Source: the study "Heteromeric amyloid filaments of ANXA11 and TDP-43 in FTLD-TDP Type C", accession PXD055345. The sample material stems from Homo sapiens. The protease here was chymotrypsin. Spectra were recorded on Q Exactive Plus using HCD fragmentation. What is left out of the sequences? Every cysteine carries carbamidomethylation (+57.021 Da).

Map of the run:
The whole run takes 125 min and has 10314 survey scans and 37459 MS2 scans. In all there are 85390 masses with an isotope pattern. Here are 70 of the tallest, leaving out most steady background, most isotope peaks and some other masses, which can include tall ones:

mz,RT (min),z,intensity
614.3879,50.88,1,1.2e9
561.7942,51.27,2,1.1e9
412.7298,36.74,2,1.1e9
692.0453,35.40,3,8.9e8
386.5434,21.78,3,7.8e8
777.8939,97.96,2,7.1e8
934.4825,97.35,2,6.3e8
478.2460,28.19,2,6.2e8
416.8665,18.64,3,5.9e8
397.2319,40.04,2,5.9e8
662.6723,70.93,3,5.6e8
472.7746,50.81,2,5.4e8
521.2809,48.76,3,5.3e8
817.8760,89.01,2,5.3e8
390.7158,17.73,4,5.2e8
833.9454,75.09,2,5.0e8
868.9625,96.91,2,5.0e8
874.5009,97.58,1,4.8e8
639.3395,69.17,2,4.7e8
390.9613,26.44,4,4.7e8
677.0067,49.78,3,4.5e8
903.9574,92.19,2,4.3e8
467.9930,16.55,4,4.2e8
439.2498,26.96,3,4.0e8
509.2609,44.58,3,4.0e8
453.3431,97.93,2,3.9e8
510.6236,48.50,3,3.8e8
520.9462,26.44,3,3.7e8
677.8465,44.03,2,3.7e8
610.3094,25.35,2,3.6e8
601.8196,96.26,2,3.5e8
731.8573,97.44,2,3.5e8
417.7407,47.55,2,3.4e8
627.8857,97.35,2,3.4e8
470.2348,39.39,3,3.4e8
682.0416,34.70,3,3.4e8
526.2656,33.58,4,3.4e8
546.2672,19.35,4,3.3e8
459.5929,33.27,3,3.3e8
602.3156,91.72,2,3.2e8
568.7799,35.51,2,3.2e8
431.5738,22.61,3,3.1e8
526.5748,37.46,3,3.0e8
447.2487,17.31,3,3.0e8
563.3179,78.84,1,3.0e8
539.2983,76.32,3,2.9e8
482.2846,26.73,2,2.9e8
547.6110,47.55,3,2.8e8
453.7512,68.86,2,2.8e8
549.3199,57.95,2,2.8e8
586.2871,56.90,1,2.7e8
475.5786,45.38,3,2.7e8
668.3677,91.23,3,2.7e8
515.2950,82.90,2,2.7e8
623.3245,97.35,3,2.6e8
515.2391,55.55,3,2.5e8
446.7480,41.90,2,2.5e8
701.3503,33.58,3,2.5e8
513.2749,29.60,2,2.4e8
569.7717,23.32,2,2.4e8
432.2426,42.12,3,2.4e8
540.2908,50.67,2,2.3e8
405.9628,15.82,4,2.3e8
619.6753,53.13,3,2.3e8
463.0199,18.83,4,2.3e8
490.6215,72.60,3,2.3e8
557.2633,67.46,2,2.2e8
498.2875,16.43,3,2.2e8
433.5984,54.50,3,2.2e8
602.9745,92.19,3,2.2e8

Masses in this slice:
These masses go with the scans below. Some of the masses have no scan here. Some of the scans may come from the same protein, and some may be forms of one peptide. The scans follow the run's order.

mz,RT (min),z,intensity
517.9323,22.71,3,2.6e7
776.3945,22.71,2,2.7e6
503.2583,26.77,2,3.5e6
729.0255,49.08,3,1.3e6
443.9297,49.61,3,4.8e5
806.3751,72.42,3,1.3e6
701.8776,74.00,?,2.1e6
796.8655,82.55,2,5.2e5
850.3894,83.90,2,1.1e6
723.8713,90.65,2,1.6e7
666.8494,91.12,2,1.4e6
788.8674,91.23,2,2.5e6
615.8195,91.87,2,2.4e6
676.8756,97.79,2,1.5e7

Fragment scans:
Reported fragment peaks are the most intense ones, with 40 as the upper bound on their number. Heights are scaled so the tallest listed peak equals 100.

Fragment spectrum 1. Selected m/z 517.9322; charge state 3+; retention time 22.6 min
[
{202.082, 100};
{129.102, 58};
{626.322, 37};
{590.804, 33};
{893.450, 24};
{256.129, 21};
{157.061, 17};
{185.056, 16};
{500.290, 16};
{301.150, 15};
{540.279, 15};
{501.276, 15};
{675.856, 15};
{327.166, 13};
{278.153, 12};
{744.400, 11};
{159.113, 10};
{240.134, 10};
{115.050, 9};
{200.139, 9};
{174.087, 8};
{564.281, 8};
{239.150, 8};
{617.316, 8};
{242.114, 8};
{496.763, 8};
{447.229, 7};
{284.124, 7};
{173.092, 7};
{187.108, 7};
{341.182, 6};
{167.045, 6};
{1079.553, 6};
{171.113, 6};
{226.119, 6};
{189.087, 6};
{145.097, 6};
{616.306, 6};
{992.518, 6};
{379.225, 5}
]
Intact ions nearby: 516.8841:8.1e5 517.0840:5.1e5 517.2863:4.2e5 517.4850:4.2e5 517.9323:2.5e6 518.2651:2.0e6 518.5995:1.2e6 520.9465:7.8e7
Matched peaks: 278.153 y(2) +KM, 564.281 y(5) +SQA, 893.450 y(8) +SNK, 447.229 y(8)(2+), 992.518 y(9) +V, 496.763 y(9)(2+), 1079.553 y(10) +S, 540.279 y(10)(2+), 590.804 y(11)(2+) +T, 626.322 y(12)(2+) +A, 675.856 y(13)(2+) +V, 202.082 b(2) +SN, 301.150 b(3) +V, 617.316 y(12)-H2O(2+), 185.056 b(2)-NH3, 284.124 b(3)-NH3, 174.087 a(2), 145.097 AT-CO internal, 159.113 SV-CO internal, 171.113 VA internal, 173.092 AT internal, 187.108 SV internal, 189.087 TS internal, 200.139 AK internal
Proposed peptide: SNVATSVSNKSQAKM (prob. 99%)

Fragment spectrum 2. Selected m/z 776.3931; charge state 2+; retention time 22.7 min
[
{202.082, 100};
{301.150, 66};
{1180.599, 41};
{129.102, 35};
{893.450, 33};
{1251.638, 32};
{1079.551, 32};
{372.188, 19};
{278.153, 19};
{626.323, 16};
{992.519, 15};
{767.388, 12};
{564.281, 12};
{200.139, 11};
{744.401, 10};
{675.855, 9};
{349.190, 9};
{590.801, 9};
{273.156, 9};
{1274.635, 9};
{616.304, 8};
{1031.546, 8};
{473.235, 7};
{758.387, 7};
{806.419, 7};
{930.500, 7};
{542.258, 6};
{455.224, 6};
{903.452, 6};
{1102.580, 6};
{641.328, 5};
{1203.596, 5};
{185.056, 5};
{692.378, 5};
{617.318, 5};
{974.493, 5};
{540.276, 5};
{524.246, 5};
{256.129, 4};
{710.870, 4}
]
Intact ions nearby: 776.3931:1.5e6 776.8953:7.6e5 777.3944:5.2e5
Same neutral mass as scan 1, in a different charge state and at about the same time. Recurring here: scan 1's y(5), y(8), y(9), y(10), y(10)(2+), y(11)(2+), y(12)(2+) and y(13)(2+).
Matched peaks: 278.153 y(2) +KM, 349.190 y(3) +A, 564.281 y(5) +SQ, 692.378 y(6) +K, 806.419 y(7) +N, 893.450 y(8) +S, 992.519 y(9) +V, 1079.551 y(10) +S, 540.276 y(10)(2+), 1180.599 y(11) +T, 590.801 y(11)(2+), 1251.638 y(12) +A, 626.323 y(12)(2+), 675.855 y(13)(2+) +V, 202.082 b(2) +SN, 301.150 b(3) +V, 372.188 b(4) +A, 473.235 b(5) +T, 1203.596 b(12), 1274.635 b(13) +A, 617.318 y(12)-H2O(2+), 185.056 b(2)-NH3, 455.224 b(5)-H2O, 542.258 b(6)-H2O, 641.328 b(7)-H2O, 273.156 a(3), 767.388 prec-H2O(2+), 200.139 AK internal
Proposed peptide: SNVATSVSNKSQAKM (prob. 99%)

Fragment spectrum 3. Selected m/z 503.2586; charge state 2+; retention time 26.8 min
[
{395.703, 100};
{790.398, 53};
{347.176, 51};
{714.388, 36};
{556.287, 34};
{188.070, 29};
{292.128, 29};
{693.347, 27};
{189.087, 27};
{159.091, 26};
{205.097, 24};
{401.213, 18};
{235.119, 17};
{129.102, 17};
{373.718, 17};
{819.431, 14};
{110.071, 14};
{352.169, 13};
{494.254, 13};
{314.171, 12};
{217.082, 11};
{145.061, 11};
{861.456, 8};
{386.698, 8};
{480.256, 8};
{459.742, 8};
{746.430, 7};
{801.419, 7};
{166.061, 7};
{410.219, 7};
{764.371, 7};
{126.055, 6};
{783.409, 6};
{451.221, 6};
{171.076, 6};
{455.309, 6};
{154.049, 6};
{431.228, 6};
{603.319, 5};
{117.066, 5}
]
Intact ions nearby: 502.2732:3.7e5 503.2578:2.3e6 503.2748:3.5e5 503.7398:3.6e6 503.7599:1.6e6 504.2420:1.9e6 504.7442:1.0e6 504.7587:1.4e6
Matched peaks: 205.097 y(1) +W, 292.128 y(2) +S, 746.430 y(6), 373.718 y(6)(2+), 861.456 y(7) +D, 431.228 y(7)(2+), 459.742 y(8)(2+) +G, 145.061 b(2) +SG, 714.388 b(7), 801.419 b(8) +S, 401.213 b(8)(2+), 783.409 b(8)-H2O, 117.066 a(2), 494.254 prec-H2O(2+), 455.309 GRLK internal, 159.091 W immonium
Proposed peptide: SGDGRLKSW (prob. 99%)

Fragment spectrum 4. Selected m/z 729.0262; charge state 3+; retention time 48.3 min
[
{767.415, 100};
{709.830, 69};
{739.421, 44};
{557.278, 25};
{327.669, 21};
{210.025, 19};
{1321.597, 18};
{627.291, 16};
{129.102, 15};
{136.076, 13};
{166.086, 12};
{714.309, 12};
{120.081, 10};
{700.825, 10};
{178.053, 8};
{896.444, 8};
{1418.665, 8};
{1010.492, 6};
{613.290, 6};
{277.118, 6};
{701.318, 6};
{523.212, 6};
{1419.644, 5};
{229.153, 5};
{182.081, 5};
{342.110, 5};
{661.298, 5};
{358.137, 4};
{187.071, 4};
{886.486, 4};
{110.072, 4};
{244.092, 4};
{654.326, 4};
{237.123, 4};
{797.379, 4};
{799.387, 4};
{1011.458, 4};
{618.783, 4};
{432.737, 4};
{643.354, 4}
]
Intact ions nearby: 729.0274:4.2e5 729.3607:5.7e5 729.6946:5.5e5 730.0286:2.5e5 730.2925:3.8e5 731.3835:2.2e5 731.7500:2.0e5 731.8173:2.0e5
Matched peaks: 166.086 y(1) +F, 523.212 y(6), 1321.597 y(14), 661.298 y(14)(2+), 1418.665 y(15) +P, 709.830 y(15)(2+), 557.278 b(6), 654.326 b(7) +P, 327.669 b(7)(2+), 767.415 b(8) +L, 432.737 b(9)(2+) +P, 1010.492 b(22)(2+), 277.118 y(2)-H2O, 700.825 y(15)-H2O(2+), 701.318 y(15)-NH3(2+), 739.421 a(8), 187.071 GE internal, 244.092 DQ internal, 120.081 F immonium
Proposed peptide: QRGSGAPLPPSGSKDQVGGGGEF (prob. 90%)

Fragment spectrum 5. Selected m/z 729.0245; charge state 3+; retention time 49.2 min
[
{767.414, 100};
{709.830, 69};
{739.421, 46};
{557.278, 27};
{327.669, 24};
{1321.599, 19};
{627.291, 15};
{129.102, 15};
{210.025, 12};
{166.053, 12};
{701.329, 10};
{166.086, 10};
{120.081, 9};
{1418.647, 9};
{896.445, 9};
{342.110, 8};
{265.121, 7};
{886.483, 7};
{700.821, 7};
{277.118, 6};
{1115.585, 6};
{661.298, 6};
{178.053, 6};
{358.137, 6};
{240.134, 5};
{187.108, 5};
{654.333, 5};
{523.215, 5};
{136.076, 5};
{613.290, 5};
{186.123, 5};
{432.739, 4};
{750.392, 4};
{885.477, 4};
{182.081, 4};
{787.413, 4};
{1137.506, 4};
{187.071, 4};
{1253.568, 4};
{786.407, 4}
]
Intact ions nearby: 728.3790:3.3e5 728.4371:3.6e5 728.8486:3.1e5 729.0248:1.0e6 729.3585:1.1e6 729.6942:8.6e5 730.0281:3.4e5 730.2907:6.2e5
The same precursor as scan 4. Recurring here: that scan's b(8), b(9)(2+), y(1), y(6), y(14), y(14)(2+), y(15) and y(15)(2+).
Matched peaks: 166.086 y(1) +F, 523.215 y(6), 1137.506 y(12), 1321.599 y(14) +PS, 661.298 y(14)(2+), 1418.647 y(15) +P, 709.830 y(15)(2+), 557.278 b(6), 654.333 b(7) +P, 327.669 b(7)(2+), 767.414 b(8) +L, 432.739 b(9)(2+) +P, 277.118 y(2)-H2O, 700.821 y(15)-H2O(2+), 750.392 b(8)-NH3, 739.421 a(8), 187.071 GE internal, 120.081 F immonium, 701.329 y(15)-H2O(2+)+i
Proposed peptide: QRGSGAPLPPSGSKDQVGGGGEF (prob. 90%)

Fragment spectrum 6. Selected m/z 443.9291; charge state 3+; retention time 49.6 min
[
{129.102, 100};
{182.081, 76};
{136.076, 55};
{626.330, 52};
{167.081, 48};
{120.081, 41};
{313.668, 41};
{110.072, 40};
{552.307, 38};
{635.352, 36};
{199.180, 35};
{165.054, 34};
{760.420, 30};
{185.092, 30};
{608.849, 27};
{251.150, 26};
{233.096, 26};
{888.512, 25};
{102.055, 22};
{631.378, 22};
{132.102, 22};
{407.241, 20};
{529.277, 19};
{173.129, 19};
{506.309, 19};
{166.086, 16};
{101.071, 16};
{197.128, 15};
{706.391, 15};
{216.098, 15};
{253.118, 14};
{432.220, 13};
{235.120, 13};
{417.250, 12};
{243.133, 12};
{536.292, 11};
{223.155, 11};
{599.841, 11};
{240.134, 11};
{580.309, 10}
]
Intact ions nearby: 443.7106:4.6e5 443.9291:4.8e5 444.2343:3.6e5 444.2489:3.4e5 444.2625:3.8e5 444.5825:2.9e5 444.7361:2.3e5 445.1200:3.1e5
Matched peaks: 132.102 y(1) +L, 417.250 y(3) +RE, 631.378 y(5) +TI, 760.420 y(6) +E, 888.512 y(7) +K, 552.307 y(9)(2+) +SQ, 608.849 y(10)(2+) +L, 599.841 b(10)(2+), 243.133 y(2)-H2O, 199.180 a(2), 101.071 Q immonium, 102.055 E immonium
Proposed peptide: ILSQKETIREL (prob. 99%)

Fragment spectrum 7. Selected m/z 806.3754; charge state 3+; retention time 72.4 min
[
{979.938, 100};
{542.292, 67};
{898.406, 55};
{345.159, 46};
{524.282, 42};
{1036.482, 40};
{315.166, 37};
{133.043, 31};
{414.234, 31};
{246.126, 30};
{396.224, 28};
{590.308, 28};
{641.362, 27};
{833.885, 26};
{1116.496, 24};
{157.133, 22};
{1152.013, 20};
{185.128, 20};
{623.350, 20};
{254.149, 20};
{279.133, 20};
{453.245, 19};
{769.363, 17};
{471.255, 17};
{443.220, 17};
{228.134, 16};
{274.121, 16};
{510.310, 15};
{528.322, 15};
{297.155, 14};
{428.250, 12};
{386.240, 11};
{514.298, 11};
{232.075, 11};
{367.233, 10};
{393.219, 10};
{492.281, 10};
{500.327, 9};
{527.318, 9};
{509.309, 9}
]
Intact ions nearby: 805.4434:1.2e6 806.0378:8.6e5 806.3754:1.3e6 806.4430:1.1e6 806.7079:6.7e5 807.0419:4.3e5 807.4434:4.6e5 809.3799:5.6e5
Matched peaks: 590.308 y(10)(2+), 769.363 y(13)(2+) +NED, 833.885 y(14)(2+) +E, 898.406 y(15)(2+) +E, 979.938 y(16)(2+) +Y, 1036.482 y(17)(2+) +L, 1116.496 y(18)(2+) +C, 1152.013 y(19)(2+) +A, 185.128 b(2) +IA, 345.159 b(3) +C, 157.133 a(2), 232.075 AC internal, 246.126 CL-CO internal, 274.121 CL internal, 133.043 C(cam) immonium
Proposed peptide: IACLYEENEDGEVVRVRDSY with an M+1 precursor (prob. 90%)

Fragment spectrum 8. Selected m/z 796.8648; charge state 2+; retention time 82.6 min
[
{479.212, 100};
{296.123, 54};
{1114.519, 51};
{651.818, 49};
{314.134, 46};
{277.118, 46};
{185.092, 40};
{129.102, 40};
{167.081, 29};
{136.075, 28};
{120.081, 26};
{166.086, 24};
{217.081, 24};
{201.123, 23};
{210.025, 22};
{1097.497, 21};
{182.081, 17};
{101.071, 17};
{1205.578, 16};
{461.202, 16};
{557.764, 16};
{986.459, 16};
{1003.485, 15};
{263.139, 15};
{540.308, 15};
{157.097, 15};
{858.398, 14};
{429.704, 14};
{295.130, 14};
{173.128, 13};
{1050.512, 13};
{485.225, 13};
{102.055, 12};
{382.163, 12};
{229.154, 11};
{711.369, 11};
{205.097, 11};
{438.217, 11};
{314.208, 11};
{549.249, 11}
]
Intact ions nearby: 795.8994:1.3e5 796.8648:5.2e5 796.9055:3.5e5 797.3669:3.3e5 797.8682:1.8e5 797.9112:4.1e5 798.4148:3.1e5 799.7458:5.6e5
Matched peaks: 166.086 y(1) +F, 295.130 y(2) +E, 382.163 y(3) +S, 479.212 y(4) +P, 540.308 b(5), 711.369 b(7) +GN, 858.398 b(8) +M[Oxidation], 986.459 b(9) +Q, 1114.519 b(10) +Q, 277.118 y(2)-H2O, 461.202 y(4)-H2O, 1097.497 b(10)-NH3, 296.123 PSE-H2O internal, 314.134 PSE internal, 101.071 Q immonium, 102.055 E immonium, 120.081 F immonium
Proposed peptide: LPSLEGNM[Oxidation]QQPSEF (prob. 99%)

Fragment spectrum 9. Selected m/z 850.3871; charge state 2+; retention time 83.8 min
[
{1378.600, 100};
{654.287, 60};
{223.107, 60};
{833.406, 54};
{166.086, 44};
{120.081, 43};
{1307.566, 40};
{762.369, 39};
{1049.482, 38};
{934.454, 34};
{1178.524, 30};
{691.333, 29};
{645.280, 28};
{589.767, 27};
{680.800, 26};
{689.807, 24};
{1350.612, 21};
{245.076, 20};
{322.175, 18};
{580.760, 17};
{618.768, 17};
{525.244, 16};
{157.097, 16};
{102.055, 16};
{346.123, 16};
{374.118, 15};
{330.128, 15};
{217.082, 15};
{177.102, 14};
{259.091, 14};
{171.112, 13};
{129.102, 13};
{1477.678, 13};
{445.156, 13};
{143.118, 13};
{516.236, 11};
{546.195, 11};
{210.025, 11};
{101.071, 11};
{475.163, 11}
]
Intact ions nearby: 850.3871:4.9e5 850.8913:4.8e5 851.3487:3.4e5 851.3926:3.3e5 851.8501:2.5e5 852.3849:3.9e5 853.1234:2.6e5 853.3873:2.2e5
Matched peaks: 166.086 y(1) +F, 223.107 y(2) +G, 322.175 y(3) +V, 691.333 b(6), 762.369 b(7) +A, 833.406 b(8) +A, 934.454 b(9) +T, 1049.482 b(10) +D, 525.244 b(10)(2+), 1178.524 b(11) +E, 589.767 b(11)(2+), 1307.566 b(12) +E, 654.287 b(12)(2+), 1378.600 b(13) +A, 689.807 b(13)(2+), 1477.678 b(14) +V, 516.236 b(10)-H2O(2+), 580.760 b(11)-H2O(2+), 645.280 b(12)-H2O(2+), 680.800 b(13)-H2O(2+), 1350.612 a(13), 129.102 VG-CO internal, 143.118 AV-CO internal, 157.097 VG internal, 171.112 AV internal, 217.082 TD internal, 245.076 DE internal, 259.091 EE internal, 330.128 EEA internal, 346.123 TDE internal, 374.118 DEE internal, 445.156 DEEA internal, 475.163 TDEE internal, 101.071 Q immonium, 102.055 E immonium, 120.081 F immonium
Proposed peptide: ARMGFQAATDEEAVGF (prob. 99%)

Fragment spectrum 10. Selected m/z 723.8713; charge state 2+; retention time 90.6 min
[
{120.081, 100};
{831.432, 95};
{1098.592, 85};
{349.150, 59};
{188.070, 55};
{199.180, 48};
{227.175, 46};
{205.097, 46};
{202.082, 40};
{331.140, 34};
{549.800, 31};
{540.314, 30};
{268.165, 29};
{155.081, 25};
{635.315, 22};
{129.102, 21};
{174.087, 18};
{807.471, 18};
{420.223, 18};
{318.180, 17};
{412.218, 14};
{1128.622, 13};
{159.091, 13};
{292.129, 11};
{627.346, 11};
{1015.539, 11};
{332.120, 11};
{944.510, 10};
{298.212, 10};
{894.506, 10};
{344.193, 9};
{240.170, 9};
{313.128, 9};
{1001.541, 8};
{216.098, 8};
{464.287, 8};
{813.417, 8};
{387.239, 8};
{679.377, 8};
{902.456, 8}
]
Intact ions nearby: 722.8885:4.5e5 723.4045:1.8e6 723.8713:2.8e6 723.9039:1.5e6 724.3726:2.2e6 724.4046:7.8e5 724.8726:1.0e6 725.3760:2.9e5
Matched peaks: 205.097 y(1) +W, 292.129 y(2) +S, 420.223 y(3) +K, 635.315 y(5) +SQ, 831.432 y(7) +PV, 944.510 y(8) +L, 1001.541 y(9) +G, 1098.592 y(10) +P, 549.800 y(10)(2+), 202.082 b(2) +NS, 349.150 b(3) +F, 813.417 y(7)-H2O, 331.140 b(3)-H2O, 332.120 b(3)-NH3, 174.087 a(2), 155.081 PG internal, 216.098 SQ internal, 268.165 PGL internal, 344.193 SQK internal, 412.218 PVSQ internal, 464.287 PGLPV internal, 540.314 PVSQK internal, 627.346 PVSQKS internal, 120.081 F immonium, 159.091 W immonium
Proposed peptide: NSFPGLPVSQKSW (prob. 99%)

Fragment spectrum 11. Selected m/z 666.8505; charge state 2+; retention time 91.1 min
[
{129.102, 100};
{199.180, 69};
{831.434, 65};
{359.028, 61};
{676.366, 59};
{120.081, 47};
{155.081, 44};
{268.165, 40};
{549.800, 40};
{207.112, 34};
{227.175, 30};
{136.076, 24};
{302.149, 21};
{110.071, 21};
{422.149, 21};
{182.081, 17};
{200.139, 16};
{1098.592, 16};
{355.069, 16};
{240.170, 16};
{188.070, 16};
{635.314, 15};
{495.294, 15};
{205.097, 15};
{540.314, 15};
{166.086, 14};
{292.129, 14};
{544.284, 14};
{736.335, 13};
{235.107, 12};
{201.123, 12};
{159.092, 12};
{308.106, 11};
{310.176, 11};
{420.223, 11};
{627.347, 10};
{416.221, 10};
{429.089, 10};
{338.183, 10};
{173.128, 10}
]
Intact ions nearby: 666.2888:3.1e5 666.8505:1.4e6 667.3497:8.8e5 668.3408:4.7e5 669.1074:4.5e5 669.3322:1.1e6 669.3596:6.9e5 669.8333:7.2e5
Compared with scan 10, the neutral mass is about 114.04 Da lighter. Shared peaks include scan 10's y(1), y(2), y(3), y(5), y(7), y(10) and y(10)(2+). Shifted by that mass: that scan's b(3) to 235.107 (b(2) here).
Matched peaks: 205.097 y(1) +W, 292.129 y(2) +S, 420.223 y(3) +K, 635.314 y(5) +SQ, 831.434 y(7) +PV, 416.221 y(7)(2+), 1098.592 y(10) +PGL, 549.800 y(10)(2+), 235.107 b(2) +SF, 207.112 a(2), 268.165 PGL internal, 302.149 FPG internal, 540.314 PVSQK internal, 627.347 PVSQKS internal, 120.081 F immonium, 159.092 W immonium
Proposed peptide: SFPGLPVSQKSW (prob. 99%)

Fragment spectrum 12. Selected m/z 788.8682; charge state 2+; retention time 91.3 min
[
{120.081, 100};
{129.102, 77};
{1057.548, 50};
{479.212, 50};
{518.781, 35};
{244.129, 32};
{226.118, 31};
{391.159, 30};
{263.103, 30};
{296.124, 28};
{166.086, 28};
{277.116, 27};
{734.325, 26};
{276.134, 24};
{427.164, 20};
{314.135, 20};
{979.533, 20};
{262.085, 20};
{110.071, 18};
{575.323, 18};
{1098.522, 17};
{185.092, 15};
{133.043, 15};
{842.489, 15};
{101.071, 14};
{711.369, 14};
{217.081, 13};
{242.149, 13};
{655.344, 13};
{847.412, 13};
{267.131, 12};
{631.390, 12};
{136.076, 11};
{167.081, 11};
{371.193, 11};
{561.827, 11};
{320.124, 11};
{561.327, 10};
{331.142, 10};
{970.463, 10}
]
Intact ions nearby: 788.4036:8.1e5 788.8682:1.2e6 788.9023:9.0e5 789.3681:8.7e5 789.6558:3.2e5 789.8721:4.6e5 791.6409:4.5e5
Compared with scan 8, the neutral mass is about 15.99 Da lighter. Recurring here: that scan's b(7), y(1) and y(4). Shifted by that mass: scan 8's b(9) to 970.463, b(10) to 1098.522.
Matched peaks: 166.086 y(1) +F, 479.212 y(4) +PSE, 711.369 b(7), 970.463 b(9) +MQ, 1098.522 b(10) +Q, 277.116 y(2)-H2O, 296.124 PSE-H2O internal, 314.135 PSE internal, 101.071 Q immonium, 120.081 F immonium
Proposed peptide: LPSLEGNMQQPSEF (prob. 90%)
Probable co-eluting peptide: AGFDKPILHGLCTF, charge 2, m/z 788.40; its peaks: 267.131 y(2), 276.134 b(3), 391.159 b(4), 427.164 y(3), 734.325 y(6), 847.412 y(7), 979.533 b(9), 1057.548 y(9)

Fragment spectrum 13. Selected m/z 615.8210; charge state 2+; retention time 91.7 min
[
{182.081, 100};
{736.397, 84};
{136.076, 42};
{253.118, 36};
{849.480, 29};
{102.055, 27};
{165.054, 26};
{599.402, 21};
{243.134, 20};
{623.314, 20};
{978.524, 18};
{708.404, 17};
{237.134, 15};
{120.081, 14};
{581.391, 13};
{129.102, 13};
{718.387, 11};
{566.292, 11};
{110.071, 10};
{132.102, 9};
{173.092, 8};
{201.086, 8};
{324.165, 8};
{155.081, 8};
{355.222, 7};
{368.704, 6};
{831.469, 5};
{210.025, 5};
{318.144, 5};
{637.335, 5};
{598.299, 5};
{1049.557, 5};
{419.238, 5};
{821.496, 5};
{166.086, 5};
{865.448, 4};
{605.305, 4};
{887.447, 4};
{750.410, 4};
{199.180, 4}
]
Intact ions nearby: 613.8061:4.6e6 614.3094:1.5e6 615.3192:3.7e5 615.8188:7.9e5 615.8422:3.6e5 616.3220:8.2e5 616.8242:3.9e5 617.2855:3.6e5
Matched peaks: 182.081 y(1) +Y, 253.118 y(2) +A, 237.134 b(2) +VH, 324.165 b(3) +S, 566.292 b(5) +LE, 623.314 b(6) +G, 736.397 b(7) +L, 368.704 b(7)(2+), 849.480 b(8) +I, 978.524 b(9) +E, 1049.557 b(10) +A, 419.238 b(4)-H2O, 605.305 b(6)-H2O, 718.387 b(7)-H2O, 831.469 b(8)-H2O, 708.404 a(7), 173.092 EA-CO internal, 201.086 EA internal, 243.134 LE internal, 102.055 E immonium, 110.071 H immonium, 136.076 Y immonium
Proposed peptide: VHSLEGLIEAY (prob. 99%)

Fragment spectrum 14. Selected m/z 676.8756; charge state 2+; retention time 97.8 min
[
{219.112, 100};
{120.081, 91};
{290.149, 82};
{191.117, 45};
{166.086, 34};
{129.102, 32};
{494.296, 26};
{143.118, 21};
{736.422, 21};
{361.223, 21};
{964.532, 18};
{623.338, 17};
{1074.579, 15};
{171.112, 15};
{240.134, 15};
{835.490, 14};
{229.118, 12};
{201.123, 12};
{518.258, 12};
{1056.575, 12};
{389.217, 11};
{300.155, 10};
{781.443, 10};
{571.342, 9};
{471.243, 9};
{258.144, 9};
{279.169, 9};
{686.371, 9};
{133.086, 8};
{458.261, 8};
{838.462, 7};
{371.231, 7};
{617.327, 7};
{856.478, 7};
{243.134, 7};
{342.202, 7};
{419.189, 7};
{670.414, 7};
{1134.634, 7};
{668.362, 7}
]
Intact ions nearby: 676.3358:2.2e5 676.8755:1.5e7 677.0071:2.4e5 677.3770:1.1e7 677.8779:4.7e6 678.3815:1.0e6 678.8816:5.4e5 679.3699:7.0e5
Matched peaks: 166.086 y(1) +F, 279.169 y(2) +L, 494.296 y(4) +KS, 623.338 y(5) +E, 736.422 y(6) +L, 835.490 y(7) +V, 964.532 y(8) +E, 1134.634 y(10) +AV, 219.112 b(2) +FA, 290.149 b(3) +A, 389.217 b(4) +V, 518.258 b(5) +E, 617.327 b(6) +V, 1074.579 b(10), 1056.575 b(10)-H2O, 191.117 a(2), 361.223 a(4), 668.362 prec-NH3(2+), 143.118 AV-CO internal, 171.112 AV internal, 201.123 SL internal, 229.118 VE internal, 240.134 EK-H2O internal, 243.134 LE internal, 258.144 EK internal, 300.155 AVE internal, 342.202 EVL internal, 458.261 LEKS internal, 471.243 EVLE internal, 120.081 F immonium
Proposed peptide: FAAVEVLEKSLF (prob. 99%)

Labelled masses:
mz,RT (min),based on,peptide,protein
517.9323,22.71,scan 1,SNVATSVSNKSQAKM,SLC32A1
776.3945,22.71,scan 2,SNVATSVSNKSQAKM,SLC32A1
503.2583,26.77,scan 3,SGDGRLKSW,SLC32A1
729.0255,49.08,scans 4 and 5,QRGSGAPLPPSGSKDQVGGGGEF,SLC32A1
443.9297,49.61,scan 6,ILSQKETIREL,NPTX1
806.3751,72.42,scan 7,IACLYEENEDGEVVRVRDSY with an M+1 precursor,SLC32A1
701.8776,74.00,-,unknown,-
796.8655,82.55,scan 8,LPSLEGNM[Oxidation]QQPSEF,SLC32A1
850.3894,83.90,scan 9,ARMGFQAATDEEAVGF,SLC32A1
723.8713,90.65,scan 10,NSFPGLPVSQKSW,SLC32A1
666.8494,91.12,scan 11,SFPGLPVSQKSW,SLC32A1
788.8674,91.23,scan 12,LPSLEGNMQQPSEF,SLC32A1
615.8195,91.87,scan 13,VHSLEGLIEAY,SLC32A1
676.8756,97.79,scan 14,FAAVEVLEKSLF,SLC32A1

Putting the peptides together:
- Scans 1, 2, 3, 4, 5, 7, 8, 9, 10, 11, 12, 13 and 14: 10 peptides of Vesicular inhibitory amino acid transporter (SLC32A1, Q9H598). These scans cover residues 10-24, 29-44, 86-108, 167-186, 231-243, 323-336, 399-410, 423-431 and 509-519 of its 525 residues.